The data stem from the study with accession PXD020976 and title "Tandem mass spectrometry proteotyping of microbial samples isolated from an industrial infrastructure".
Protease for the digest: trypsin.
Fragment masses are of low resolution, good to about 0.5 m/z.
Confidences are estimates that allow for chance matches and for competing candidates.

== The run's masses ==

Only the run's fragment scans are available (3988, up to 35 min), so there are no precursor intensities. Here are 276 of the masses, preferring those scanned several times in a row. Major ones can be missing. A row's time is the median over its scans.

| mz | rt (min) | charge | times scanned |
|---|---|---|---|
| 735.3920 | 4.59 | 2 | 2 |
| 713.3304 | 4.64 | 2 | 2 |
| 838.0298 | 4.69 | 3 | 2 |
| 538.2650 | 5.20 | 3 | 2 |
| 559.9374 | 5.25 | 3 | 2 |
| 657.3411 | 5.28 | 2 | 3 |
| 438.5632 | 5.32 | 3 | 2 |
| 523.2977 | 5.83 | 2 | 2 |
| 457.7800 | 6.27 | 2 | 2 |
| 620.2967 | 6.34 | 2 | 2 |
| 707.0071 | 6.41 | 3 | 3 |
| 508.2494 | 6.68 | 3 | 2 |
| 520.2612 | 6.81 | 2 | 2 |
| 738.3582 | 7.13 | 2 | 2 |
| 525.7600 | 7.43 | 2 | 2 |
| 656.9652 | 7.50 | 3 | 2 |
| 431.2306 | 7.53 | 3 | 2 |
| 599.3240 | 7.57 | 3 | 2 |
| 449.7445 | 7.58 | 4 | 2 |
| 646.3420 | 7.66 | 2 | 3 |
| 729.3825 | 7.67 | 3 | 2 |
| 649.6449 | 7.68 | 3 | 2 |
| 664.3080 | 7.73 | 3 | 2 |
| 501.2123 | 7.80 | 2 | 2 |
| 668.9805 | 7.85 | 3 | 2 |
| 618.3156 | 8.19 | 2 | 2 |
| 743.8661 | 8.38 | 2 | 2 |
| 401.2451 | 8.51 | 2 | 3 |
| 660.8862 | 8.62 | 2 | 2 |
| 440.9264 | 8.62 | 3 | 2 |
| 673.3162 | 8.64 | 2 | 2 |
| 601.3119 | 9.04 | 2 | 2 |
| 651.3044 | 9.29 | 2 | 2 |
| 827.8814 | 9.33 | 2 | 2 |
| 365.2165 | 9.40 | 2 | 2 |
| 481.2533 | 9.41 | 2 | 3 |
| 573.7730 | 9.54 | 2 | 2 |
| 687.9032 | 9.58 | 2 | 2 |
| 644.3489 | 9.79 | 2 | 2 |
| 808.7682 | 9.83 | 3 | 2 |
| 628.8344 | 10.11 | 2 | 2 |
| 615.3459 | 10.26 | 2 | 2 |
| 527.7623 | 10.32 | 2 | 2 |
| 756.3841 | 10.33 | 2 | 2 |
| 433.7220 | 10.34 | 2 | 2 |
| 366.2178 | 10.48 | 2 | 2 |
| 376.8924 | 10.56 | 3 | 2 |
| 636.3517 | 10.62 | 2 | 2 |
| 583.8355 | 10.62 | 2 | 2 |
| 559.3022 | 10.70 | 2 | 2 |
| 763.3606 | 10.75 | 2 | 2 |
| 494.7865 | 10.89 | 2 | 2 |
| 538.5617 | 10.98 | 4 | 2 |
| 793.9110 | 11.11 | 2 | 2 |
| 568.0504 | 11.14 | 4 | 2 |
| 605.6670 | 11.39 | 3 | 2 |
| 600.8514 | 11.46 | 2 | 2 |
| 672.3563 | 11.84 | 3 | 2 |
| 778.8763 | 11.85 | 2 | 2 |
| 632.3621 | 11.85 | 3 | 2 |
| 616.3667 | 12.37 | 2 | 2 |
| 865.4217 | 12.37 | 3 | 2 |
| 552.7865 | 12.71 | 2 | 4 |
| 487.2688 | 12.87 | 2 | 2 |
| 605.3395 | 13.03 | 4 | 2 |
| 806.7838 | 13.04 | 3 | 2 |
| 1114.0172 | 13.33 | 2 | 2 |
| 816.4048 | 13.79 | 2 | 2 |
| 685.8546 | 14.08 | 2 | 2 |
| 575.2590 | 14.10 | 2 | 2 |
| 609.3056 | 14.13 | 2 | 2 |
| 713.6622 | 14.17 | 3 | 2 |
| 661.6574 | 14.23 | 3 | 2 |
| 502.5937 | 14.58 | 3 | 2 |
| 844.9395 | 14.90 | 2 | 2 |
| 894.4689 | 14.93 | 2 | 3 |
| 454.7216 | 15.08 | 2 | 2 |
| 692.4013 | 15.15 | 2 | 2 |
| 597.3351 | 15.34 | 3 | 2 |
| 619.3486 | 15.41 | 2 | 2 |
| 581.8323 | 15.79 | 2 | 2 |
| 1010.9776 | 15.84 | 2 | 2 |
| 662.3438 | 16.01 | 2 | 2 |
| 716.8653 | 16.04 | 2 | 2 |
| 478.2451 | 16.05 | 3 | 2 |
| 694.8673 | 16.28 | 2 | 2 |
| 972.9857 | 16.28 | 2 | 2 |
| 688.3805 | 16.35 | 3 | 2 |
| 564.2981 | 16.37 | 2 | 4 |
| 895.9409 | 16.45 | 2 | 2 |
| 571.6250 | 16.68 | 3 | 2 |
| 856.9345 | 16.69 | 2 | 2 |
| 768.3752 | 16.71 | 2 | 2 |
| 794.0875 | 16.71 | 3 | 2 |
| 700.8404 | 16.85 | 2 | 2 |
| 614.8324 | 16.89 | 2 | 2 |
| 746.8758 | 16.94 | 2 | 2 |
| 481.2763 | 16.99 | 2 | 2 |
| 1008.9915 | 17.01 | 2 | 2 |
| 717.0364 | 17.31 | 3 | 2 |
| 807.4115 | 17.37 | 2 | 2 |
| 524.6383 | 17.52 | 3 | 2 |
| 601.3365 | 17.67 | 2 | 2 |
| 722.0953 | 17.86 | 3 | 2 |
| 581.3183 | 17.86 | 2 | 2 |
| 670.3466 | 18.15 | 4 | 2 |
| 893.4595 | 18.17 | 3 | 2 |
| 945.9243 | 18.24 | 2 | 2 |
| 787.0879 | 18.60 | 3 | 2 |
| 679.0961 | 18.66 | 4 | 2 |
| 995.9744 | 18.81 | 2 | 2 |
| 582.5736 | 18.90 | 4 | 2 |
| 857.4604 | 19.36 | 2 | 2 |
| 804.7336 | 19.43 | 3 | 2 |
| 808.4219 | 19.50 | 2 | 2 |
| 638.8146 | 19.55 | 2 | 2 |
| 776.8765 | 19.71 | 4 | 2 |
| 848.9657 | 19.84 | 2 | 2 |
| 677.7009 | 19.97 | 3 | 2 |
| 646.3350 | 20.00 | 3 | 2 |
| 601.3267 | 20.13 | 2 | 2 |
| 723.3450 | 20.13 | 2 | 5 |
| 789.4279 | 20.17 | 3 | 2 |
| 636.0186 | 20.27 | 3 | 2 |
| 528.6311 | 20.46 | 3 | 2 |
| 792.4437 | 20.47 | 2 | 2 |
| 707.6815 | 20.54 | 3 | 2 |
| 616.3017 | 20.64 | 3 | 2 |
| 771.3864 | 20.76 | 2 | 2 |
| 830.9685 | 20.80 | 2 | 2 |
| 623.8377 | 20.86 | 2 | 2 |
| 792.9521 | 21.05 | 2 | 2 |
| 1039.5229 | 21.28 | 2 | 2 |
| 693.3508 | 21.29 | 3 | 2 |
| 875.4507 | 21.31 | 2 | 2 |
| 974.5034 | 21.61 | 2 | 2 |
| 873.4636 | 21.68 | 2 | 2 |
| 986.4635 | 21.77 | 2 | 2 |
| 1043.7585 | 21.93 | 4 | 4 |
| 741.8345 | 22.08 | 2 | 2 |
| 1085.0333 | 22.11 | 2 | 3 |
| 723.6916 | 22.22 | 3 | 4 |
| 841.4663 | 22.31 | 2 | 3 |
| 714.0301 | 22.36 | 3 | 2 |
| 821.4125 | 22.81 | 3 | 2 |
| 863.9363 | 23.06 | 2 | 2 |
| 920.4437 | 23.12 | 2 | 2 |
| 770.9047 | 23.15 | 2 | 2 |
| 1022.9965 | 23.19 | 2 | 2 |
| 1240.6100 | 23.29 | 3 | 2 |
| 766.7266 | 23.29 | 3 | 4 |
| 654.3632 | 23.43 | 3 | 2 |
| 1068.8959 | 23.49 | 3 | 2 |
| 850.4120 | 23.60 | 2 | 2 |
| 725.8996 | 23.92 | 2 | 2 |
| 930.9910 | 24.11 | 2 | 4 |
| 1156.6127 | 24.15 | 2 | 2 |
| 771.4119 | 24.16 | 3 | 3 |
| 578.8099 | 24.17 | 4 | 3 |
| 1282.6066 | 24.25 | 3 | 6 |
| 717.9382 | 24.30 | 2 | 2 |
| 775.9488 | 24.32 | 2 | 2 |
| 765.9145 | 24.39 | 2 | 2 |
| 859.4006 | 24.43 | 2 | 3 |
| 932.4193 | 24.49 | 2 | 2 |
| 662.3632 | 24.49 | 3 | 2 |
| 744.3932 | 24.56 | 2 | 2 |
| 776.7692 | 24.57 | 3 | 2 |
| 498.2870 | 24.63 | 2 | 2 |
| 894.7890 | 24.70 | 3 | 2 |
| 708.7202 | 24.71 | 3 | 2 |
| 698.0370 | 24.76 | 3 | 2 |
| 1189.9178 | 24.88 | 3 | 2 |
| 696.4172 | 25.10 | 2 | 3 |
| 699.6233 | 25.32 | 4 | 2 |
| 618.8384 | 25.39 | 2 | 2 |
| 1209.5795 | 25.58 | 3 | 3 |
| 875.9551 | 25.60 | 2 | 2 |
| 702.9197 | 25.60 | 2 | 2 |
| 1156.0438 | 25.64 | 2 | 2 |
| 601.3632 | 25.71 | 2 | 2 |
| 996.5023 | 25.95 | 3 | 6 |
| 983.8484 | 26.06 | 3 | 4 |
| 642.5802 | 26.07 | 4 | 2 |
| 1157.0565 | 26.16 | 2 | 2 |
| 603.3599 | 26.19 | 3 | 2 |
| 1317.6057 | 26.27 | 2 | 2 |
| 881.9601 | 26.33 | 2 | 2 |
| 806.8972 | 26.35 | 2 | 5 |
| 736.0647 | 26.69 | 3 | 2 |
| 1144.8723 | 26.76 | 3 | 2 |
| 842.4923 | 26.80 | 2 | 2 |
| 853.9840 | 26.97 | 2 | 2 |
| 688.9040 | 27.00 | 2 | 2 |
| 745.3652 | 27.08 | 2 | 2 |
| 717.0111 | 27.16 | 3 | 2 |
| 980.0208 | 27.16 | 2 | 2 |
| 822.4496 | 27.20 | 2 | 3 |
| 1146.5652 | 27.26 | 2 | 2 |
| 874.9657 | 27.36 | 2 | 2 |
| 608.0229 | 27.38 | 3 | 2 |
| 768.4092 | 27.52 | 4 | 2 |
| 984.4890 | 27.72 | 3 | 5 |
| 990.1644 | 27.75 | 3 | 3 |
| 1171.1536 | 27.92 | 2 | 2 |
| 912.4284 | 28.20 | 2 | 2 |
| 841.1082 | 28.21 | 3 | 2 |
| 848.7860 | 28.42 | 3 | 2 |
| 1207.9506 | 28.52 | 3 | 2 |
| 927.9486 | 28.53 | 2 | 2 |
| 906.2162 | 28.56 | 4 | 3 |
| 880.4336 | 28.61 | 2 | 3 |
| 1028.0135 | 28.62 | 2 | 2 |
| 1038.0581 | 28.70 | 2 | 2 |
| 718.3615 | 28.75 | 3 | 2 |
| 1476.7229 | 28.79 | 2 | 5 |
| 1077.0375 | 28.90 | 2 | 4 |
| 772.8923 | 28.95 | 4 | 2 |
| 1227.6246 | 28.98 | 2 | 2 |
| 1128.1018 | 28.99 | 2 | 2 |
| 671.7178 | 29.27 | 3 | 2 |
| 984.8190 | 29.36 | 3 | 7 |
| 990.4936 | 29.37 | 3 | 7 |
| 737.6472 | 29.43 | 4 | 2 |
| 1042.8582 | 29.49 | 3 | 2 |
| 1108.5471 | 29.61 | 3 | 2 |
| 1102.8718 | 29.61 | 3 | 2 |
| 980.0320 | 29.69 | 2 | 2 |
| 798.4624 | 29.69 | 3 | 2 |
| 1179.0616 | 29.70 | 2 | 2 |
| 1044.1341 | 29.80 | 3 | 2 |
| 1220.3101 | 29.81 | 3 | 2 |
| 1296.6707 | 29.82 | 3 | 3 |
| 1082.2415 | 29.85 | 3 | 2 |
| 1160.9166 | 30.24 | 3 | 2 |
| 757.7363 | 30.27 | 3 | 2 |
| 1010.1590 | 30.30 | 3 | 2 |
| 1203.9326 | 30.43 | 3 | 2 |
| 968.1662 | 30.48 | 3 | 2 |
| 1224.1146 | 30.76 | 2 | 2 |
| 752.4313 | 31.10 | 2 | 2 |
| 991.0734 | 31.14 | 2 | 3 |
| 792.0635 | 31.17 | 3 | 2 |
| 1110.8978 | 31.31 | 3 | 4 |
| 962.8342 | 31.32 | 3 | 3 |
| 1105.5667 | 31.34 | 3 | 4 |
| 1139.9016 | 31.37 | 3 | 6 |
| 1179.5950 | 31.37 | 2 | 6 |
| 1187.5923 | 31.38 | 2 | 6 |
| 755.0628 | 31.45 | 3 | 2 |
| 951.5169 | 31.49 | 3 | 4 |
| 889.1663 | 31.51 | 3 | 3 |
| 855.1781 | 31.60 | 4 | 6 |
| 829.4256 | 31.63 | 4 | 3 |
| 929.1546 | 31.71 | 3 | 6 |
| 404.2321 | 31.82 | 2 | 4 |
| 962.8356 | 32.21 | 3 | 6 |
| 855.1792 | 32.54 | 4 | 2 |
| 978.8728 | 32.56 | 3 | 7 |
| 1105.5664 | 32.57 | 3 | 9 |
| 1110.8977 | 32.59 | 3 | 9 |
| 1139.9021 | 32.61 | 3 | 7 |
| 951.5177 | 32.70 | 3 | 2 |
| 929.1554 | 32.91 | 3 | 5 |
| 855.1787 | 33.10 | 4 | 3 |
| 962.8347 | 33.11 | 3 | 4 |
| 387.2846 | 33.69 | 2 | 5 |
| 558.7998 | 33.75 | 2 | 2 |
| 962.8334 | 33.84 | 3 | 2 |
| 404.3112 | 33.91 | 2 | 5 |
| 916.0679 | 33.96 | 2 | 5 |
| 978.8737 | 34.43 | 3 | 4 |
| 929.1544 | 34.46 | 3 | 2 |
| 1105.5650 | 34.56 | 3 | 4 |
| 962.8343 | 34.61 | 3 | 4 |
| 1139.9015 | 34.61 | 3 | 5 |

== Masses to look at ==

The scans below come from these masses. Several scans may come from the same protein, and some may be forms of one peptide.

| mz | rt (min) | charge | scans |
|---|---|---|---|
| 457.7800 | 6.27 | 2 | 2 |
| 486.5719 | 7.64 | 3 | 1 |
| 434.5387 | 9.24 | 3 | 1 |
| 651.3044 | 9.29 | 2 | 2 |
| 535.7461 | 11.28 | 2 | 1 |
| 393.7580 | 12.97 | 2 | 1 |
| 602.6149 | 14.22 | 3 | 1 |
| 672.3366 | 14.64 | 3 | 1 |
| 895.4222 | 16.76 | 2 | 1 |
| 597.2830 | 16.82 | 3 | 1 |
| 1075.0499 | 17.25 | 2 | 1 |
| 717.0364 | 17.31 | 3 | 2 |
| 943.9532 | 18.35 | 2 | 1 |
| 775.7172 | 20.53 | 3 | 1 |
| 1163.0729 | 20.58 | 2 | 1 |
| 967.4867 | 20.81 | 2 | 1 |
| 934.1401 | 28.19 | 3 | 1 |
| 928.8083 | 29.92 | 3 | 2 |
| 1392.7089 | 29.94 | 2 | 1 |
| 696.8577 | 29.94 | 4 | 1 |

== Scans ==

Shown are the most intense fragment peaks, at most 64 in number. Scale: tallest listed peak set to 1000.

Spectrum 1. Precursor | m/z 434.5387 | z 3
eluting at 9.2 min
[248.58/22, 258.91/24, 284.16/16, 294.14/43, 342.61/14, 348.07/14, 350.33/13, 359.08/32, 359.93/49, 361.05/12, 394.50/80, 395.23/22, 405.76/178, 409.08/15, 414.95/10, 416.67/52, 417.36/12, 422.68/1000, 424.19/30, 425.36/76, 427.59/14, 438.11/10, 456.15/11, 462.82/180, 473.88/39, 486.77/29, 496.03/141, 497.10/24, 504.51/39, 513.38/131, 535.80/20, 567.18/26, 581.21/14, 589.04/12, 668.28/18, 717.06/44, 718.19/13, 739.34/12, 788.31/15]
Interpreted peaks: y2 +FK at 294.14; y4 +SD at 496.03; y4 2+ at 248.58; y5 +A at 567.18; y7 2+ +DK at 405.76; y8 2+ +N at 462.82; y9 2+ +T at 513.38; b6-H2O 2+ at 359.08; y4 13C at 497.10
Best hit: EFTNDKASDFK
P(correct): 99%
Alternatives: none in contention
Source protein: ABC transporter substrate-binding protein (GJQ57_18930, A0A7X2HQC3, Ralstonia pickettii)

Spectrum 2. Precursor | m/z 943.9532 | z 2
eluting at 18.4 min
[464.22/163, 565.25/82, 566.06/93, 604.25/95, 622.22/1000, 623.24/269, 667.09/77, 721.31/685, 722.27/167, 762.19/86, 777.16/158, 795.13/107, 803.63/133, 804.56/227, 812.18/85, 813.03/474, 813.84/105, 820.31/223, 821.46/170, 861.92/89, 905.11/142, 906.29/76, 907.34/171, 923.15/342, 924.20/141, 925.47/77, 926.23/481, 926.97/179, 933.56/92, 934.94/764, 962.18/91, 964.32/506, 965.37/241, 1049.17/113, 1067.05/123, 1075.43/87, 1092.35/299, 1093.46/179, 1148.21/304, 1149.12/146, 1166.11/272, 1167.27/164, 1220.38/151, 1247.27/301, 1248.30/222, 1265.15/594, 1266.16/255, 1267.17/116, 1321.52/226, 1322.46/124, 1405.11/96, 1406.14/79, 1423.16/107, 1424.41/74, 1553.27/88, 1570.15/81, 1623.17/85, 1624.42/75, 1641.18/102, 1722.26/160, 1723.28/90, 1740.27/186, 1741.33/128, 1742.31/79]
Interpreted peaks: y4 at 464.22; y5 +T at 565.25; y6 +G at 622.22; y7 +V at 721.31; y8 +V at 820.31; y9 +S at 907.34; y10 +G at 964.32; y11 +Q at 1092.35; y12 +Q at 1220.38; y13 +T at 1321.52; y15 2+ +SD at 762.19; y16 2+ +T at 813.03; b5 at 566.06; b6 +T at 667.09; b7 +Q at 795.13; b8 +Q at 923.15; y6-H2O at 604.25; y11-NH3 at 1075.43; b7-H2O at 777.16; b8-H2O at 905.11; b9-H2O at 962.18; b10-H2O at 1049.17; b11-H2O at 1148.21; b12-H2O at 1247.27; b16-NH3 at 1624.42; p-H2O 2+ at 934.94; y6 13C at 623.24; y7 13C at 722.27; b8 13C at 924.20; y10 13C at 965.37; y11 13C at 1093.46; b11-H2O 13C at 1149.12
Best hit: MMTSDTQQGSVVGTFAVK
P(correct): 99%
Alternatives: none in contention
Source protein: ABC transporter substrate-binding protein (GJQ57_18930, A0A7X2HQC3, Ralstonia pickettii)

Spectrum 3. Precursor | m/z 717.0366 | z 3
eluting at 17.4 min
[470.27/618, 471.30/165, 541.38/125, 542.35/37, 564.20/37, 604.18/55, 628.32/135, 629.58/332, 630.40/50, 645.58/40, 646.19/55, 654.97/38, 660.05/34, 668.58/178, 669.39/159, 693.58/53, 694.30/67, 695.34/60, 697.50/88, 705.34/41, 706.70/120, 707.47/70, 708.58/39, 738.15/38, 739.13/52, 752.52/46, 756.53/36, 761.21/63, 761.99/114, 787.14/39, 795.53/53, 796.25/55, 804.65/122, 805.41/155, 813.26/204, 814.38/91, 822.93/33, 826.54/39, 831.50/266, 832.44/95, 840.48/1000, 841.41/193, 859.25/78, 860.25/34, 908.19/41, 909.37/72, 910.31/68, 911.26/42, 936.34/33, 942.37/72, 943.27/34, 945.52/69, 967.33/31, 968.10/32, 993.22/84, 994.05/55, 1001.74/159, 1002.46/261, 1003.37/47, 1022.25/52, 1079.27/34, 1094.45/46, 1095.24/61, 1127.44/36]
Interpreted peaks: y4 at 470.27; y5 +A at 541.38; y6 +S at 628.32; y8 +GQ at 813.26; y9 +E at 942.37; y12 +GGA at 1127.44; y12 2+ at 564.20; b8 at 859.25; b10 +YG at 1079.27; b13 2+ +GAE at 668.58; b14 2+ +G at 697.50; b17 2+ +QSA at 840.48; b20 2+ +PLL at 1002.46; y16 2+ or b16 2+ at 804.65; y4 13C at 471.30; y8 13C at 814.38; b8 13C at 860.25; y9 13C at 943.27
Best hit: SKNPDAVFYGGAEGQSAPLLK
P(correct): 99%
Alternatives: none in contention
Source protein: ABC transporter substrate-binding protein (GJQ57_18930, A0A7X2HQC3, Ralstonia pickettii)

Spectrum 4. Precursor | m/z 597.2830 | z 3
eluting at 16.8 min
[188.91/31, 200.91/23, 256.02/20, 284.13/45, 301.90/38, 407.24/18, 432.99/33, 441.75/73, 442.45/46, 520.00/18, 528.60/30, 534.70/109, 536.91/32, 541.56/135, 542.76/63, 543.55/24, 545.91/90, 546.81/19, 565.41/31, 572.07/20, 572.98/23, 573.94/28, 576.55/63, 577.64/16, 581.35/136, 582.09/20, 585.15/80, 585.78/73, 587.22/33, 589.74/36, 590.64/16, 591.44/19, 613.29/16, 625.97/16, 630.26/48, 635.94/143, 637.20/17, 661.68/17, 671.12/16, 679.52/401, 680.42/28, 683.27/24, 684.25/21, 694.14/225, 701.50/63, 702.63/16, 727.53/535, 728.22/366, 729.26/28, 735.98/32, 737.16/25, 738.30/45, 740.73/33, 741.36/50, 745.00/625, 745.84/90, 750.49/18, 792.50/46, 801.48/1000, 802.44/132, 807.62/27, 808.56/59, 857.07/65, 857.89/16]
Interpreted peaks: y6 at 738.30; y11 2+ at 635.94; y12 2+ +S at 679.52; y13 2+ +M at 745.00; y14 2+ +L at 801.48; y14 3+ at 534.70; b3-H2O at 284.13
Best hit: STLMSGEMSKTDDFIK
P(correct): 99%
Alternatives: none in contention
Source protein: ABC transporter substrate-binding protein (GJQ57_18930, A0A7X2HQC3, Ralstonia pickettii)

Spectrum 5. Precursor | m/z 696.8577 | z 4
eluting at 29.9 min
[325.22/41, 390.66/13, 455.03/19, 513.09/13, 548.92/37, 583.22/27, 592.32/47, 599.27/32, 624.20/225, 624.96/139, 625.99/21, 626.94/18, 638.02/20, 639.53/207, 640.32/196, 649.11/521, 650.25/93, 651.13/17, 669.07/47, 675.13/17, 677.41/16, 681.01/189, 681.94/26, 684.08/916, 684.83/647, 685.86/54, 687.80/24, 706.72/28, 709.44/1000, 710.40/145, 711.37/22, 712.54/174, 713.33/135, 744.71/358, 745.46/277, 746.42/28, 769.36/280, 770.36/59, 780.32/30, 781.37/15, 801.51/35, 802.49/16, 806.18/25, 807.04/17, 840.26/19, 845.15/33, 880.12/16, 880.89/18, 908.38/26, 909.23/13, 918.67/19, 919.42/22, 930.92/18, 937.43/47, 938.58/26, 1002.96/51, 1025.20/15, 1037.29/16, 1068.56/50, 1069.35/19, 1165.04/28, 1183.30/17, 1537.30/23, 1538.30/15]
Interpreted peaks: y7 2+ at 325.22; y8 +M at 780.32; y12 2+ at 624.20; y13 2+ +L at 681.01; y14 2+ +G at 709.44; y15 2+ +A at 744.71; y16 2+ +L at 801.51; y17 2+ +S at 845.15; b15 2+ at 684.08; b17 2+ +GL at 769.36; b21 2+ at 1002.96; b25-H2O 2+ at 1165.04; b14 2+ or y7 at 649.11; y8 13C at 781.37
Best hit: LAGPQAAEGMVASLAGLPLEQMPGGAGYK
P(correct): 90%
Alternatives: none in contention
Source protein: ABC transporter substrate-binding protein (GJQ57_18930, A0A7X2HQC3, Ralstonia pickettii)

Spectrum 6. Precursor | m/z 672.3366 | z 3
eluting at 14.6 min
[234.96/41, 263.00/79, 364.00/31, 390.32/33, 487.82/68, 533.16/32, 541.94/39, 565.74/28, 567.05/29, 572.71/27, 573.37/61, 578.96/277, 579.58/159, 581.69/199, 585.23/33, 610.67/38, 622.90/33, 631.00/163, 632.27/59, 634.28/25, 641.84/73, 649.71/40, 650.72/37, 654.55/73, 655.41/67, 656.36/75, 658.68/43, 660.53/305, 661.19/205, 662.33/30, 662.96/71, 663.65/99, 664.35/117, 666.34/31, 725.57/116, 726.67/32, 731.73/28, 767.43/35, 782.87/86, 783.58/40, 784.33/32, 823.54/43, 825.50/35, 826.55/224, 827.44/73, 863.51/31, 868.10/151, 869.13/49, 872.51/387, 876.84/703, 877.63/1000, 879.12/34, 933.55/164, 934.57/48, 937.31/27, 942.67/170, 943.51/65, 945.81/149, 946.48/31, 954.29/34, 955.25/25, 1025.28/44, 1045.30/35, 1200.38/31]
Interpreted peaks: y14 2+ at 725.57; y15 2+ +D at 782.87; y16 2+ +S at 826.55; y17 2+ +T at 876.84; y18 2+ +M at 942.67; b2 +MM at 263.00; b3 +T at 364.00; y17-H2O 2+ at 868.10; y18-H2O 2+ at 933.55
Best hit: MMTSDTQQGSVVGTFAVKK
P(correct): 90%
Alternatives: none in contention
Source protein: ABC transporter substrate-binding protein (GJQ57_18930, A0A7X2HQC3, Ralstonia pickettii)

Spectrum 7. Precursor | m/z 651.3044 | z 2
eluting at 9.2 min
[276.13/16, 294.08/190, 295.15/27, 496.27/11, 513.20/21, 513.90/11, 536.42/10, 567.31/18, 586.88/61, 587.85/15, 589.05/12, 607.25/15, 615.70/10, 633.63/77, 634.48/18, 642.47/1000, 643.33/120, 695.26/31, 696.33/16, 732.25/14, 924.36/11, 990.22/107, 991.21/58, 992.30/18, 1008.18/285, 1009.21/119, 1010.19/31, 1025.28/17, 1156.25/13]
Interpreted peaks: y2 +FK at 294.08; y6 at 695.26; y9 2+ +TND at 513.20; y10 2+ +F at 586.88; b9 at 1008.18; b9-H2O at 990.22; p-H2O 2+ at 642.47; y6 13C at 696.33; b9 13C at 1009.21
Best hit: EFTNDKASDFK
P(correct): 99%
Alternatives: none in contention
Source protein: ABC transporter substrate-binding protein (GJQ57_18930, A0A7X2HQC3, Ralstonia pickettii)

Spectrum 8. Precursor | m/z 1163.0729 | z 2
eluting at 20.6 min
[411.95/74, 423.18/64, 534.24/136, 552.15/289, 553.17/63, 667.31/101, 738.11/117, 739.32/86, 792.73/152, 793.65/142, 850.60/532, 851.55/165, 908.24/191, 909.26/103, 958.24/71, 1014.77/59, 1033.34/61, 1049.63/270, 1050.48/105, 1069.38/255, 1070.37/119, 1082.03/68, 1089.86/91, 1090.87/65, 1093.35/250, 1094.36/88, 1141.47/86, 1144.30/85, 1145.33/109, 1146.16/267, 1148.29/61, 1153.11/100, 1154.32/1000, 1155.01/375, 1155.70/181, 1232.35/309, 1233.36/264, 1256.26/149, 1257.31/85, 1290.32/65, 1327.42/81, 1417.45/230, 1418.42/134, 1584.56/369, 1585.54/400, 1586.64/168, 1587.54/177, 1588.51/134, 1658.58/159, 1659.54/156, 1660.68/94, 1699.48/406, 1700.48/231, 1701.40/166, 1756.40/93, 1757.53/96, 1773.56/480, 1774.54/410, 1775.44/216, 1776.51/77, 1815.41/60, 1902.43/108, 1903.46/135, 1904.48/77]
Interpreted peaks: y3 +FEK at 423.18; y4 +E at 552.15; y5 +D at 667.31; y6 +A at 738.11; y8 +GL at 908.24; y10 +GQ at 1093.35; y11 +Y at 1256.26; y12 +A at 1327.42; y14 +RT at 1584.56; y14 2+ at 792.73; y15 +D at 1699.48; y15 2+ at 850.60; y19 2+ at 1049.63; b4 at 411.95; b10 at 1069.38; b11 +Y at 1232.35; b13 +GQ at 1417.45; b16 +GLA at 1658.58; b17 +D at 1773.56; b20 2+ +EFE at 1089.86; p-H2O 2+ at 1154.32; p-NH3 2+ at 1155.01; y4 13C at 553.17; y8 13C at 909.26; b10 13C at 1070.37; y10 13C at 1094.36; b11 13C at 1233.36; y11 13C at 1257.31; b13 13C at 1418.42; y14 13C at 1585.54; b16 13C at 1659.54; y15 13C at 1700.48; b17 13C at 1774.54
Best hit: NIAIVDDRTAYGQGLADEFEK
P(correct): 99%
Alternatives: none in contention
Source protein: ABC transporter substrate-binding protein (GJQ57_18930, A0A7X2HQC3, Ralstonia pickettii)

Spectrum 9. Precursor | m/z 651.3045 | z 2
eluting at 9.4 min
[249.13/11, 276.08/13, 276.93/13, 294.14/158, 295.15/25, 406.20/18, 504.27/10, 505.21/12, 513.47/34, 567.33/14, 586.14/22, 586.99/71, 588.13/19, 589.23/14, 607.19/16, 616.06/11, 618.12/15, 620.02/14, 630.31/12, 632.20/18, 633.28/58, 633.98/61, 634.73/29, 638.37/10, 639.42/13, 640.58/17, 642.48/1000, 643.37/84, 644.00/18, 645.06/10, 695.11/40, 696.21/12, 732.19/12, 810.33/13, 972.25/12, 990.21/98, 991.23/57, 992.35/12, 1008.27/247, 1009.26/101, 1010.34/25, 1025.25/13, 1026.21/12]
Same precursor as scan 7 and at about the same time. The peaks in common include scan 7's b9, y2, y6, y9 2+ and y10 2+.
Interpreted peaks: y2 +FK at 294.14; y6 at 695.11; y9 2+ +TND at 513.47; y10 2+ +F at 586.99; b9 at 1008.27; b9-H2O at 990.21; p-H2O 2+ at 642.48; y6 13C at 696.21; b9 13C at 1009.26
Best hit: EFTNDKASDFK
P(correct): 99%
Alternatives: none in contention
Source protein: ABC transporter substrate-binding protein (GJQ57_18930, A0A7X2HQC3, Ralstonia pickettii)

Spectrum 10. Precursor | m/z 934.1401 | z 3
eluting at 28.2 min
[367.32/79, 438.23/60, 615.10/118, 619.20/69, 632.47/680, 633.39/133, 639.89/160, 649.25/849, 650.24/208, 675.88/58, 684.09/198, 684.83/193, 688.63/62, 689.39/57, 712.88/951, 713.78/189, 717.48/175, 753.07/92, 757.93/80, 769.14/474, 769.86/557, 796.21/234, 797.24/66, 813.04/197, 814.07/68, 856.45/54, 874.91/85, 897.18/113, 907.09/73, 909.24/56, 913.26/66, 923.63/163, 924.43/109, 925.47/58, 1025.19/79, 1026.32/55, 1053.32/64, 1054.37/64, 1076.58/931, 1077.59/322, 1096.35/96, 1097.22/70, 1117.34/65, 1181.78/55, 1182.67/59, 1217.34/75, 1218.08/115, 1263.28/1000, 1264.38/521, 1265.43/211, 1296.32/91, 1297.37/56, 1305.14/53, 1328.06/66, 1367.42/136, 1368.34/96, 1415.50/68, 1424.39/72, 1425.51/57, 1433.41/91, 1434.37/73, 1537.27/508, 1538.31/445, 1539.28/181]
Against scan 5, the neutral mass is about 16.00 Da heavier. Recurring here: that scan's b15 2+. Shifted by that mass, divided by the ion's charge: that scan's y8 to 796.21, y12 2+ to 632.47, y13 2+ to 688.63, y14 2+ to 717.48, y15 2+ to 753.07.
Interpreted peaks: y4 at 438.23; y7 +PGG at 649.25; y8 +M[Oxidation] at 796.21; y10 +EQ at 1053.32; y12 +PL at 1263.28; y12 2+ at 632.47; y13 2+ +L at 688.63; y14 +G at 1433.41; y14 2+ at 717.48; y15 2+ +A at 753.07; b11 at 1025.19; b14 +ASL at 1296.32; b15 +A at 1367.42; b15 2+ at 684.09; b16 +G at 1424.39; b16 2+ at 712.88; b17 2+ +L at 769.86; b19 2+ +PL at 874.91; b22 2+ +EQM[Oxidation] at 1076.58; b26 2+ at 1218.08; y14-H2O at 1415.50; b10-NH3 at 909.24; b14-H2O 2+ at 639.89; b12 or y22 2+ at 1096.35; y7 13C at 650.24; y8 13C at 797.24; b11 13C at 1026.32; y12 13C at 1264.38; b14 13C at 1297.37; b15 13C at 1368.34; b16 13C at 1425.51; y14 13C at 1434.37
Best hit: LAGPQAAEGMVASLAGLPLEQM[Oxidation]PGGAGYK
P(correct): 90%
Alternatives: none in contention
Source protein: ABC transporter substrate-binding protein (GJQ57_18930, A0A7X2HQC3, Ralstonia pickettii)

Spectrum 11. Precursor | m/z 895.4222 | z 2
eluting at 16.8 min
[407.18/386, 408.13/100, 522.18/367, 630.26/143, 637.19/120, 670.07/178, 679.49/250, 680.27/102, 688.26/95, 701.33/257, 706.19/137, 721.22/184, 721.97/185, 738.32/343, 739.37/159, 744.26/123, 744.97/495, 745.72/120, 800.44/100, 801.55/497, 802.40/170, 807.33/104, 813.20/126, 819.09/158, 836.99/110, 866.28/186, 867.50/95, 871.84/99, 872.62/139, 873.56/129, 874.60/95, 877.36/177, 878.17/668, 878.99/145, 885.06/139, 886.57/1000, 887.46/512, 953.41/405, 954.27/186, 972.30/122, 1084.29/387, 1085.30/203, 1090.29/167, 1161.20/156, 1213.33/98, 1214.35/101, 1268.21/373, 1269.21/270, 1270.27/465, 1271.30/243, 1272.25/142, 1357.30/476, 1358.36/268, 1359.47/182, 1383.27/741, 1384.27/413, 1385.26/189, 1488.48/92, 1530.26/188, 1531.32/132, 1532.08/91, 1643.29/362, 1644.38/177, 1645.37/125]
Same neutral mass as scan 4, at another charge and at about the same time. Recurring here: that scan's y6, y13 2+ and y14 2+.
Interpreted peaks: y3 +FIK at 407.18; y4 +D at 522.18; y5 +D at 637.19; y6 +T at 738.32; y7 +K at 866.28; y8 +S at 953.41; y9 +M at 1084.29; y10 +E at 1213.33; y11 +G at 1270.27; y12 +S at 1357.30; y13 +M at 1488.48; y13 2+ at 744.97; y14 2+ +L at 801.55; b7 at 706.19; b8 +M at 836.99; b12 at 1268.21; b13 +D at 1383.27; b14 +F at 1530.26; b15 +I at 1643.29; b8-H2O at 819.09; p-H2O 2+ at 886.57; y3 13C at 408.13; y6 13C at 739.37; y8 13C at 954.27; y9 13C at 1085.30; b12 13C at 1269.21; y11 13C at 1271.30; y12 13C at 1358.36; b13 13C at 1384.27; b14 13C at 1531.32; b15 13C at 1644.38
Best hit: STLMSGEMSKTDDFIK
P(correct): 99%
Alternatives: none in contention
Source protein: ABC transporter substrate-binding protein (GJQ57_18930, A0A7X2HQC3, Ralstonia pickettii)

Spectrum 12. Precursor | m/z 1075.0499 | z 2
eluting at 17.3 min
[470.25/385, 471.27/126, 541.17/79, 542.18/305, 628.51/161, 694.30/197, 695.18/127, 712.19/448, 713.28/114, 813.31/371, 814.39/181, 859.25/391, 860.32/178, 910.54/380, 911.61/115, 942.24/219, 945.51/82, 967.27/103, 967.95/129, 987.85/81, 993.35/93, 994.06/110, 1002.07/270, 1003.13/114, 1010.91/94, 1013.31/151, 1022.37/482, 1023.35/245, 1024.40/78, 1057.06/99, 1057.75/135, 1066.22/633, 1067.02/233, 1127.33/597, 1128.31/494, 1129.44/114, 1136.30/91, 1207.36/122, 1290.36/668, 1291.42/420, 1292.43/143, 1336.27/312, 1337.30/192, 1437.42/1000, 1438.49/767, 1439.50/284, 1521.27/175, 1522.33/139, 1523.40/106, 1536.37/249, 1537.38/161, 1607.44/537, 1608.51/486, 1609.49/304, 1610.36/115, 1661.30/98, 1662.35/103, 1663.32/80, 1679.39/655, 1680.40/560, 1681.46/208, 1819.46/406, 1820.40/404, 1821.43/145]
The same neutral mass as scan 3, at another charge and at about the same time. The peaks in common include scan 3's b8, y4, y5, y8, y9 and y12.
Interpreted peaks: y4 at 470.25; y5 +A at 541.17; y8 +GQS at 813.31; y9 +E at 942.24; y10 +A at 1013.31; y12 +GG at 1127.33; y13 +Y at 1290.36; y14 +F at 1437.42; y15 +V at 1536.37; y16 +A at 1607.44; y18 +PD at 1819.46; y18 2+ at 910.54; y19 2+ +N at 967.27; b5 at 542.18; b7 +AV at 712.19; b8 +F at 859.25; b9 +Y at 1022.37; b11 +GG at 1136.30; b12 +A at 1207.36; b13 +E at 1336.27; b15 +GQ at 1521.27; b17 +SA at 1679.39; b19 2+ +PL at 945.51; b7-H2O at 694.30; p-H2O 2+ at 1066.22; y4 13C at 471.27; b7 13C at 713.28; y8 13C at 814.39; b8 13C at 860.32; b9 13C at 1023.35; y12 13C at 1128.31; y13 13C at 1291.42; b13 13C at 1337.30; y14 13C at 1438.49; b15 13C at 1522.33; y15 13C at 1537.38; b17 13C at 1680.40; y18 13C at 1820.40
Best hit: SKNPDAVFYGGAEGQSAPLLK
P(correct): 99%
Alternatives: none in contention
Source protein: ABC transporter substrate-binding protein (GJQ57_18930, A0A7X2HQC3, Ralstonia pickettii)

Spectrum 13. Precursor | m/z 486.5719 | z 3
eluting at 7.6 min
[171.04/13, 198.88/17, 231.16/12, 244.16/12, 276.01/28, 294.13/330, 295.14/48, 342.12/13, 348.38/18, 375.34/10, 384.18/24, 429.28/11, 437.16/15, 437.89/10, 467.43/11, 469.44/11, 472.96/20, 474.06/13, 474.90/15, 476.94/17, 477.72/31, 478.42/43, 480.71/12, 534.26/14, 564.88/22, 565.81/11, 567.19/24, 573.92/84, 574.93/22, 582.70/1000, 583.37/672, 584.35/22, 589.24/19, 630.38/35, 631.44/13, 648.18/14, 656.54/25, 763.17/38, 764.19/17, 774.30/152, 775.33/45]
Interpreted peaks: y2 +FK at 294.13; y5 +ASD at 567.19; b6 at 763.17; b10 2+ at 582.70; b11 2+ +F at 656.54; y2-H2O at 276.01; b5-H2O at 630.38; b10-H2O 2+ at 573.92; b5-H2O 13C at 631.44; b6 13C at 764.19
Best hit: REFTNDKASDFK
P(correct): 99%
Alternatives: none in contention
Source protein: ABC transporter substrate-binding protein (GJQ57_18930, A0A7X2HQC3, Ralstonia pickettii)

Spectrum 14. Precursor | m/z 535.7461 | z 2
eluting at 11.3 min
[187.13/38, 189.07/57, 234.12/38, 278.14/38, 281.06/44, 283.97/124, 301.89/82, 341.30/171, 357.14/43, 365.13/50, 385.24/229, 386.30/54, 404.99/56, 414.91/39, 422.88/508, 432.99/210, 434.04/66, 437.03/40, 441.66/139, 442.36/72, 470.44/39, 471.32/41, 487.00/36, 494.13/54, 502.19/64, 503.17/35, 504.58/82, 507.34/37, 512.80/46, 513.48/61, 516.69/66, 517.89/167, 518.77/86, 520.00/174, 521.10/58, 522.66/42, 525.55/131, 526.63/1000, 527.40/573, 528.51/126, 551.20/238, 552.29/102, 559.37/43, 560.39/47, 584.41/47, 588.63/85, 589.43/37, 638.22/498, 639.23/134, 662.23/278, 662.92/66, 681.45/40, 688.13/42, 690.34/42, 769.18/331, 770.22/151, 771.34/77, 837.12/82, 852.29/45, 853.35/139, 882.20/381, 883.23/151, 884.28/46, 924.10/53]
Compared with scan 11, the neutral mass is about 719.35 Da lighter. Recurring here: scan 11's b8. Moved by the same mass: that scan's b15 to 924.10 (b9 here), y8 to 234.12 (y2 here), y9 to 365.13 (y3 here), y10 to 494.13 (y4 here), y11 to 551.20 (y5 here).
Interpreted peaks: y2 +SK at 234.12; y3 +M at 365.13; y4 +E at 494.13; y5 +G at 551.20; y6 +S at 638.22; y7 +M at 769.18; y7 2+ at 385.24; y8 +L at 882.20; y8 2+ at 441.66; b2 +ST at 189.07; b3 +L at 301.89; b4 +M at 432.99; b5 +S at 520.00; b8 +GEM at 837.12; b9 +S at 924.10; b3-H2O at 283.97; b4-H2O at 414.91; b5-H2O at 502.19; b7-H2O at 688.13; a4 at 404.99; p-H2O 2+ at 526.63; b4 13C at 434.04; b5 13C at 521.10; y5 13C at 552.29; y6 13C at 639.23; y7 13C at 770.22; y8 13C at 883.23
Best hit: STLMSGEMSK
P(correct): 99%
Alternatives: none in contention
Source protein: ABC transporter substrate-binding protein (GJQ57_18930, A0A7X2HQC3, Ralstonia pickettii)

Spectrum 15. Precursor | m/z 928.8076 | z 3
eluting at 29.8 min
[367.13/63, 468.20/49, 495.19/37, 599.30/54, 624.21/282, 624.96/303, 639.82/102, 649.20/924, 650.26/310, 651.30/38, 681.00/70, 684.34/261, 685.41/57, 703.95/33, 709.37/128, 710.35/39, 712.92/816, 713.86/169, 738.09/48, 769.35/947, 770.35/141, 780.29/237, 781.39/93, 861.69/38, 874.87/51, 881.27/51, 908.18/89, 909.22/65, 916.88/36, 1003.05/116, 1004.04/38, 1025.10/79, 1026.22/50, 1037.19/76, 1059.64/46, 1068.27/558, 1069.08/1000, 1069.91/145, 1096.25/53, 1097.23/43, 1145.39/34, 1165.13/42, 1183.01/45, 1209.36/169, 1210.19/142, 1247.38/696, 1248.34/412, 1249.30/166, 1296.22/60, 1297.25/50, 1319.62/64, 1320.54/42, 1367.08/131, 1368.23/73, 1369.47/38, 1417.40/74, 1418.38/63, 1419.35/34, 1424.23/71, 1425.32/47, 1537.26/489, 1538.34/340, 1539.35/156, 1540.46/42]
The same neutral mass as scan 5, at another charge and at about the same time. Shared peaks include scan 5's b15 2+, b17 2+, b21 2+, y8, y12 2+, y13 2+ and y14 2+.
Interpreted peaks: y3 +GYK at 367.13; y5 +GA at 495.19; y7 +PG at 649.20; y8 +M at 780.29; y9 +Q at 908.18; y10 +E at 1037.19; y12 +PL at 1247.38; y12 2+ at 624.21; y13 2+ +L at 681.00; y14 2+ +G at 709.37; b8 at 738.09; b12 at 1096.25; b15 2+ +SLA at 684.34; b16 2+ +G at 712.92; b17 2+ +L at 769.35; b21 2+ at 1003.05; b22 2+ +M at 1068.27; b24 2+ +PG at 1145.39; b26 2+ +GA at 1209.36; b28 2+ +GY at 1319.62; b14-H2O 2+ at 639.82; b16-H2O 2+ at 703.95; b22-H2O 2+ at 1059.64; b25-H2O 2+ at 1165.13; y7 13C at 650.26; y8 13C at 781.39; b12 13C at 1097.23; y12 13C at 1248.34
Best hit: LAGPQAAEGMVASLAGLPLEQMPGGAGYK
P(correct): 90%
Alternatives: none in contention
Source protein: ABC transporter substrate-binding protein (GJQ57_18930, A0A7X2HQC3, Ralstonia pickettii)

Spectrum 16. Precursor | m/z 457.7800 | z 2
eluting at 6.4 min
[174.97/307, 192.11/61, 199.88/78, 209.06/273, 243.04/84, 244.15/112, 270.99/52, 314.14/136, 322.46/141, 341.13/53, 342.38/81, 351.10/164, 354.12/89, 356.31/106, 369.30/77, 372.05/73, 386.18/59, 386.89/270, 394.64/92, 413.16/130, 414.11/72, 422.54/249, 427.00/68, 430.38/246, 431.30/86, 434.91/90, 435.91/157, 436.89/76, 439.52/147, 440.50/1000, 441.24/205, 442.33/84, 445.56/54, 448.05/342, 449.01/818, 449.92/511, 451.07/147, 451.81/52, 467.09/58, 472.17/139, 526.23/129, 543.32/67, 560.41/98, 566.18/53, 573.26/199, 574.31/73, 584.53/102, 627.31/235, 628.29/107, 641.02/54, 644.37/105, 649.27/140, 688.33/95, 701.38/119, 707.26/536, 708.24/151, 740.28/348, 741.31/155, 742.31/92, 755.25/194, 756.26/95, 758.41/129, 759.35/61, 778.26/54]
Interpreted peaks: y1 +R at 174.97; y4 +IVR at 543.32; y5 +T at 644.37; y7 2+ +GA at 386.89; b3 +AAG at 199.88; b4 +A at 270.99; b5 +T at 372.05; b8 +IVR at 740.28; y4-NH3 at 526.23; y5-NH3 at 627.31; b5-H2O at 354.12; b6-H2O at 467.09; b7-H2O at 566.18; y3-NH3 or y8-H2O 2+ at 413.16; p-H2O 2+ at 449.01; y5-NH3 13C at 628.29; b8 13C at 741.31
Best hit: AAGATIVRR
P(correct): 99%
Alternatives: none in contention
Source protein: ABC transporter substrate-binding protein (GJQ57_18930, A0A7X2HQC3, Ralstonia pickettii)

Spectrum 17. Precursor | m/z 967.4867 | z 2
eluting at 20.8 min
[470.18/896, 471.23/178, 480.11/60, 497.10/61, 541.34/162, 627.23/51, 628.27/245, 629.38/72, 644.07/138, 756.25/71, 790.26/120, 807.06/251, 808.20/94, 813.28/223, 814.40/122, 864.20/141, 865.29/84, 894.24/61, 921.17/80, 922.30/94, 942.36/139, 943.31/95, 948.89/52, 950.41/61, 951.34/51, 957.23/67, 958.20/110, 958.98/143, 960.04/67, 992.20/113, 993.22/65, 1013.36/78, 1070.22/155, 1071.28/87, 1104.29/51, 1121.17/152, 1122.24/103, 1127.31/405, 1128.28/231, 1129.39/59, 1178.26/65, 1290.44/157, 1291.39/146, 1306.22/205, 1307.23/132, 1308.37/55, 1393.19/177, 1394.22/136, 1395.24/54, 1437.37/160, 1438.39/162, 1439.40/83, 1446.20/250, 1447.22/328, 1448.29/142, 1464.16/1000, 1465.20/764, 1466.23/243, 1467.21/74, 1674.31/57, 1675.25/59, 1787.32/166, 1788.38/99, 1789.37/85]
Relative to scan 12, this peptide measures about 215.13 Da lighter. The peaks in common include that scan's y4, y8, y9, y10, y12, y13 and y14. Moved by the same mass: that scan's b7 to 497.10 (b5 here), b8 to 644.07 (b6 here), b9 to 807.06 (b7 here), b11 to 921.17 (b9 here), b12 to 992.20 (b10 here).
Interpreted peaks: y4 at 470.18; y6 +SA at 628.27; y7 +Q at 756.25; y8 +G at 813.28; y9 +E at 942.36; y10 +A at 1013.36; y11 +G at 1070.22; y12 +G at 1127.31; y13 +Y at 1290.44; y14 +F at 1437.37; b5 at 497.10; b6 +F at 644.07; b7 +Y at 807.06; b8 +G at 864.20; b9 +G at 921.17; b10 +A at 992.20; b11 +E at 1121.17; b12 +G at 1178.26; b13 +Q at 1306.22; b14 +S at 1393.19; b15 +A at 1464.16; b17 +PL at 1674.31; b5-NH3 at 480.11; b6-NH3 at 627.23; b11-NH3 at 1104.29; b15-H2O at 1446.20; b15-NH3 at 1447.22; p-H2O 2+ at 958.20; y4 13C at 471.23; y6 13C at 629.38; b7 13C at 808.20; y8 13C at 814.40; b8 13C at 865.29; y9 13C at 943.31; b10 13C at 993.22; y11 13C at 1071.28; b11 13C at 1122.24; y12 13C at 1128.28; y13 13C at 1291.39; b13 13C at 1307.23; b14 13C at 1394.22; y14 13C at 1438.39; b15-NH3 13C at 1448.29; b15 13C at 1465.20; b17 13C at 1675.25
Best hit: NPDAVFYGGAEGQSAPLLK
P(correct): 99%
Alternatives: none in contention
Source protein: ABC transporter substrate-binding protein (GJQ57_18930, A0A7X2HQC3, Ralstonia pickettii)

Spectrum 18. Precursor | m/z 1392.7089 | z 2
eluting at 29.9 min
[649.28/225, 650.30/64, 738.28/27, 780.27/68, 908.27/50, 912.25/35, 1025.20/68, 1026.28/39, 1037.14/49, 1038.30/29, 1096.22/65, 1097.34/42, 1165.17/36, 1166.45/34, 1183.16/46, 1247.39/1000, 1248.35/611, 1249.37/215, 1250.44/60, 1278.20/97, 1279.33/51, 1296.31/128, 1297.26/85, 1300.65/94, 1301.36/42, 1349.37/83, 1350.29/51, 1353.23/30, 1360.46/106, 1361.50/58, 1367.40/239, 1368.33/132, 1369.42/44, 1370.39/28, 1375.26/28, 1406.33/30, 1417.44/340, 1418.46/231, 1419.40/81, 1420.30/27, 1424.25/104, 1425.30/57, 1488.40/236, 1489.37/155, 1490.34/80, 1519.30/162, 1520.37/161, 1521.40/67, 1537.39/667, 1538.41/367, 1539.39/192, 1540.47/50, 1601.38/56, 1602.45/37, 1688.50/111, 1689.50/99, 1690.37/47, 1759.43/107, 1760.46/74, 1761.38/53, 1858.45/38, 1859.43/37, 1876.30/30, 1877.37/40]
Same neutral mass as scan 15, in a different charge state and at about the same time. Shared peaks include that scan's b12, y7, y8, y10 and y12.
Interpreted peaks: y7 at 649.28; y8 +M at 780.27; y10 +EQ at 1037.14; y12 +PL at 1247.39; y13 +L at 1360.46; y14 +G at 1417.44; y15 +A at 1488.40; y16 +L at 1601.38; y17 +S at 1688.50; y18 +A at 1759.43; y27 2+ at 1300.65; b11 at 1025.20; b12 +A at 1096.22; b13 +S at 1183.16; b14 +L at 1296.31; b15 +A at 1367.40; b16 +G at 1424.25; b17 +L at 1537.39; b13-H2O at 1165.17; b14-H2O at 1278.20; b15-H2O at 1349.37; b16-H2O at 1406.33; b17-H2O at 1519.30; y7 13C at 650.30; b11 13C at 1026.28; y10 13C at 1038.30; b12 13C at 1097.34; y12 13C at 1248.35; b14 13C at 1297.26; y13 13C at 1361.50; b15 13C at 1368.33; y14 13C at 1418.46; b16 13C at 1425.30; y15 13C at 1489.37; b17-H2O 13C at 1520.37; b17 13C at 1538.41; y16 13C at 1602.45; y17 13C at 1689.50; y18 13C at 1760.46
Best hit: LAGPQAAEGMVASLAGLPLEQMPGGAGYK
P(correct): 99%
Alternatives: none in contention
Source protein: ABC transporter substrate-binding protein (GJQ57_18930, A0A7X2HQC3, Ralstonia pickettii)

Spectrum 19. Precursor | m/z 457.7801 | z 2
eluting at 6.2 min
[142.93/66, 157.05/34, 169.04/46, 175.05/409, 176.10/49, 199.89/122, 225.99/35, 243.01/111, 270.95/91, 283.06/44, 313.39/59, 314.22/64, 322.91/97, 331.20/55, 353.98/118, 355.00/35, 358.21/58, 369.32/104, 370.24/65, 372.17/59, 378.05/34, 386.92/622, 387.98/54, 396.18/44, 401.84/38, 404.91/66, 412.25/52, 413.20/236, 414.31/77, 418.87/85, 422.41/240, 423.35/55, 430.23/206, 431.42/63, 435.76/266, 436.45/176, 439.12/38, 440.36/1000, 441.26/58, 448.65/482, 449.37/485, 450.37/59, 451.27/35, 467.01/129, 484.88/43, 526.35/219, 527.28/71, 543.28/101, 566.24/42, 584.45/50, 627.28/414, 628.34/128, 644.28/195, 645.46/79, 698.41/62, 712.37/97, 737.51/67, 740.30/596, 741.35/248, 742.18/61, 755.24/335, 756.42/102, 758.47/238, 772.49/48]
Same precursor as scan 16 and at about the same time. Shared peaks include scan 16's b3, b4, b5, b8, y1, y4, y5 and y7 2+.
Interpreted peaks: y1 +R at 175.05; y2 +R at 331.20; y3 +V at 430.23; y4 +I at 543.28; y5 +T at 644.28; y5 2+ at 322.91; y7 +GA at 772.49; y7 2+ at 386.92; y8 2+ +A at 422.41; b2 +AA at 142.93; b3 +G at 199.89; b4 +A at 270.95; b5 +T at 372.17; b8 +IVR at 740.30; y1-H2O at 157.05; y3-H2O at 412.25; y5-NH3 at 627.28; y6-NH3 at 698.41; b5-H2O at 353.98; b7-H2O at 566.24; a4 at 243.01; a8 at 712.37; y3-NH3 or y8-H2O 2+ at 413.20; p-H2O 2+ at 448.65; b5-H2O 13C at 355.00; y3 13C at 431.42; y5-NH3 13C at 628.34; y5 13C at 645.46; b8 13C at 741.35
Best hit: AAGATIVRR
P(correct): 99%
Alternatives: none in contention
Source protein: ABC transporter substrate-binding protein (GJQ57_18930, A0A7X2HQC3, Ralstonia pickettii)

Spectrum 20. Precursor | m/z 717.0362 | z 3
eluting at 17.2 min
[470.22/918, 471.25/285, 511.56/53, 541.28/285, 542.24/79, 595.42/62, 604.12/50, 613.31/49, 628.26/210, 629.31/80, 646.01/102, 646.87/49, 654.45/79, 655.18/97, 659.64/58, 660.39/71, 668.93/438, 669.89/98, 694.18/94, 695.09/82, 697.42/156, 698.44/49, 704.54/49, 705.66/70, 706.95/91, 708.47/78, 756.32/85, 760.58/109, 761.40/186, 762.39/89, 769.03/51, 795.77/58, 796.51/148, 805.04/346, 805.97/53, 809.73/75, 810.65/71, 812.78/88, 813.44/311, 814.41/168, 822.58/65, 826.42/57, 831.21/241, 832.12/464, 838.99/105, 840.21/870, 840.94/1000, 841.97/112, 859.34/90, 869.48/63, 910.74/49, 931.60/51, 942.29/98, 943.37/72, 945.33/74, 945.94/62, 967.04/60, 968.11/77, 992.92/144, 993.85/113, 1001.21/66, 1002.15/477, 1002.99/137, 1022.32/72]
The same precursor as scan 3 and at about the same time. The peaks in common include that scan's b14 2+, b17 2+, b20 2+, y4, y5, y6, y8 and y9.
Interpreted peaks: y4 at 470.22; y5 +A at 541.28; y6 +S at 628.26; y7 +Q at 756.32; y8 +G at 813.44; y9 +E at 942.29; y13 2+ at 646.01; b6 at 613.31; b8 +VF at 859.34; b9 +Y at 1022.32; b13 2+ at 668.93; b14 2+ +G at 697.42; b15 2+ +Q at 761.40; b16 2+ +S at 805.04; b17 2+ +A at 840.21; b19 2+ +PL at 945.33; b20 2+ +L at 1002.15; b7-H2O at 694.18; b20-H2O 2+ at 992.92; y4 13C at 471.25; y6 13C at 629.31; y8 13C at 814.41; y9 13C at 943.37
Best hit: SKNPDAVFYGGAEGQSAPLLK
P(correct): 99%
Alternatives: none in contention
Source protein: ABC transporter substrate-binding protein (GJQ57_18930, A0A7X2HQC3, Ralstonia pickettii)

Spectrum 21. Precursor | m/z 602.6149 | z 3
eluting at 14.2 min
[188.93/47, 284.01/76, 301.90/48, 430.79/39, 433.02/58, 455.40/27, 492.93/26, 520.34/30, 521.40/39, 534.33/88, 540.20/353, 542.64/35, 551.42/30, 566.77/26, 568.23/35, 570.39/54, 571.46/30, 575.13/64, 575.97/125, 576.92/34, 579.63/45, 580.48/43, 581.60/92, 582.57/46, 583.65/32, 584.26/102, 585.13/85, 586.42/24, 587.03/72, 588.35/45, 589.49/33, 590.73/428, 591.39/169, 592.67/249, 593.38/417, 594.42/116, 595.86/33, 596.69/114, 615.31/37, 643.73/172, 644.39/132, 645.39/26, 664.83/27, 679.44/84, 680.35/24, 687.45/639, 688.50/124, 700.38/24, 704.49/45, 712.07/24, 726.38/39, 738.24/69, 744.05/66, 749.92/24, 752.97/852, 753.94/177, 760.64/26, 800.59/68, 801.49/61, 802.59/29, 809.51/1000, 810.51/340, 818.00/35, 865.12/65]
Relative to scan 11, the neutral mass is about 15.99 Da heavier. The peaks in common include that scan's y6. Moved by the same mass, divided by the ion's charge: that scan's y13 2+ to 752.97, y14 2+ to 809.51.
Interpreted peaks: y6 at 738.24; y10 2+ at 615.31; y11 2+ +G at 643.73; y12 2+ +S at 687.45; y13 2+ +M at 752.97; y14 2+ +L at 809.51; y14 3+ at 540.20; b5 at 520.34; b13 2+ at 700.38; p-H2O 3+ at 596.69
Best hit: STLMSGEM[Oxidation]SKTDDFIK
P(correct): 99%
Alternatives: none in contention
Source protein: ABC transporter substrate-binding protein (GJQ57_18930, A0A7X2HQC3, Ralstonia pickettii)

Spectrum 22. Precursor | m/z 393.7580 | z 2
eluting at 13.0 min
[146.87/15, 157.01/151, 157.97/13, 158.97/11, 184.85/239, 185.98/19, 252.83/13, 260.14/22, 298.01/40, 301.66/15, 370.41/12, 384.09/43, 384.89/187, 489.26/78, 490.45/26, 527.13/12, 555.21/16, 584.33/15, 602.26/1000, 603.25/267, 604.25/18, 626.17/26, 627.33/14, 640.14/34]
Interpreted peaks: y2 +IK at 260.14; y4 +TQ at 489.26; y5 +L at 602.26; b2 +AI at 184.85; b3 +L at 298.01; b6 +TQI at 640.14; a2 at 157.01; p-H2O 2+ at 384.89; y4 13C at 490.45; y5 13C at 603.25
Best hit: AILTQIK
P(correct): 90%
Alternatives: none in contention
Source protein: ABC transporter substrate-binding protein (GJQ57_18930, A0A7X2HQC3, Ralstonia pickettii)

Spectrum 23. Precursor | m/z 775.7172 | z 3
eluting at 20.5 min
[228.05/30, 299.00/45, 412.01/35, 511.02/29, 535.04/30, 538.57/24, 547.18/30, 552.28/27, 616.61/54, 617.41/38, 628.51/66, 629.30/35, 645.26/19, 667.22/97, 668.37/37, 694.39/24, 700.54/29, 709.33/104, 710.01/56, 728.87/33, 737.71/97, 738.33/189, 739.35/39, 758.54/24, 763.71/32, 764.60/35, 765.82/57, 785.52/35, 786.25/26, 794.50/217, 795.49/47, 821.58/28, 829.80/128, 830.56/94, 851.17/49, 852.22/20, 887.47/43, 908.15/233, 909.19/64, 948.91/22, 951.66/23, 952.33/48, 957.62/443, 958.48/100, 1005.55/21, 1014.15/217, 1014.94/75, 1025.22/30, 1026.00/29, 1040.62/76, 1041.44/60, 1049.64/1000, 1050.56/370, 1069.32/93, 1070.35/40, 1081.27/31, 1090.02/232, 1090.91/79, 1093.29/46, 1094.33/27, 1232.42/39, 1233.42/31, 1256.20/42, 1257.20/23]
Same neutral mass as scan 8, at another charge and at about the same time. Shared peaks include scan 8's b4, b10, b11, b20 2+, y5, y8, y10 and y19 2+.
Interpreted peaks: y5 at 667.22; y7 +LA at 851.17; y8 +G at 908.15; y10 +GQ at 1093.29; y10 2+ at 547.18; y11 2+ +Y at 628.51; y17 2+ at 957.62; y18 2+ +I at 1014.15; y19 2+ +A at 1049.64; b2 +NI at 228.05; b3 +A at 299.00; b4 +I at 412.01; b5 +V at 511.02; b10 at 1069.32; b11 +Y at 1232.42; b11 2+ at 616.61; b13 2+ +GQ at 709.33; b15 2+ +GL at 794.50; b16 2+ +A at 829.80; b17 2+ +D at 887.47; b20 2+ +EFE at 1090.02; b14 2+ or y20 3+ at 737.71; y5 13C at 668.37; y7 13C at 852.22; y8 13C at 909.19; b10 13C at 1070.35; y10 13C at 1094.33; b11 13C at 1233.42
Best hit: NIAIVDDRTAYGQGLADEFEK
P(correct): 99%
Alternatives: none in contention
Source protein: ABC transporter substrate-binding protein (GJQ57_18930, A0A7X2HQC3, Ralstonia pickettii)

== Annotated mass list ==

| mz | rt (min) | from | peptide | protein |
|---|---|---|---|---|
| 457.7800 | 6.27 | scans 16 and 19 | AAGATIVRR | ABC transporter substrate-binding protein (A0A7X2HQC3) |
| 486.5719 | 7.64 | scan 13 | REFTNDKASDFK | ABC transporter substrate-binding protein (A0A7X2HQC3) |
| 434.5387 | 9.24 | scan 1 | EFTNDKASDFK | ABC transporter substrate-binding protein (A0A7X2HQC3) |
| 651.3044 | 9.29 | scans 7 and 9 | EFTNDKASDFK | ABC transporter substrate-binding protein (A0A7X2HQC3) |
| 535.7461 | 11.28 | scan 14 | STLMSGEMSK | ABC transporter substrate-binding protein (A0A7X2HQC3) |
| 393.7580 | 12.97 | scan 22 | AILTQIK | ABC transporter substrate-binding protein (A0A7X2HQC3) |
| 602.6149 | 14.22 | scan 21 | STLMSGEM[Oxidation]SKTDDFIK | ABC transporter substrate-binding protein (A0A7X2HQC3) |
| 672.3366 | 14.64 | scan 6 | MMTSDTQQGSVVGTFAVKK | ABC transporter substrate-binding protein (A0A7X2HQC3) |
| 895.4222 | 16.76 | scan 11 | STLMSGEMSKTDDFIK | ABC transporter substrate-binding protein (A0A7X2HQC3) |
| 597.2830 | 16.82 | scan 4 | STLMSGEMSKTDDFIK | ABC transporter substrate-binding protein (A0A7X2HQC3) |
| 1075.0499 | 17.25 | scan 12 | SKNPDAVFYGGAEGQSAPLLK | ABC transporter substrate-binding protein (A0A7X2HQC3) |
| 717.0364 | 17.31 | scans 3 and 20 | SKNPDAVFYGGAEGQSAPLLK | ABC transporter substrate-binding protein (A0A7X2HQC3) |
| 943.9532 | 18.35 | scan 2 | MMTSDTQQGSVVGTFAVK | ABC transporter substrate-binding protein (A0A7X2HQC3) |
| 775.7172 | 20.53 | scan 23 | NIAIVDDRTAYGQGLADEFEK | ABC transporter substrate-binding protein (A0A7X2HQC3) |
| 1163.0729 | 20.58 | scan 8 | NIAIVDDRTAYGQGLADEFEK | ABC transporter substrate-binding protein (A0A7X2HQC3) |
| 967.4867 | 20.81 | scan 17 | NPDAVFYGGAEGQSAPLLK | ABC transporter substrate-binding protein (A0A7X2HQC3) |
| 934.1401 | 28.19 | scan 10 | LAGPQAAEGMVASLAGLPLEQM[Oxidation]PGGAGYK | ABC transporter substrate-binding protein (A0A7X2HQC3) |
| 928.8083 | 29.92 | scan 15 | LAGPQAAEGMVASLAGLPLEQMPGGAGYK | ABC transporter substrate-binding protein (A0A7X2HQC3) |
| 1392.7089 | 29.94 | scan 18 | LAGPQAAEGMVASLAGLPLEQMPGGAGYK | ABC transporter substrate-binding protein (A0A7X2HQC3) |
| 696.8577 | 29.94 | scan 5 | LAGPQAAEGMVASLAGLPLEQMPGGAGYK | ABC transporter substrate-binding protein (A0A7X2HQC3) |

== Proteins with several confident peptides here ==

- Scans 1, 2, 3, 4, 5, 6, 7, 8, 9, 10, 11, 12, 13, 14, 15, 16, 17, 18, 19, 20, 21, 22 and 23: 12 peptides of ABC transporter substrate-binding protein (GJQ57_18930, A0A7X2HQC3, Ralstonia pickettii). These scans cover residues 145-163, 168-188, 192-239 and 248-292 of its 381 residues.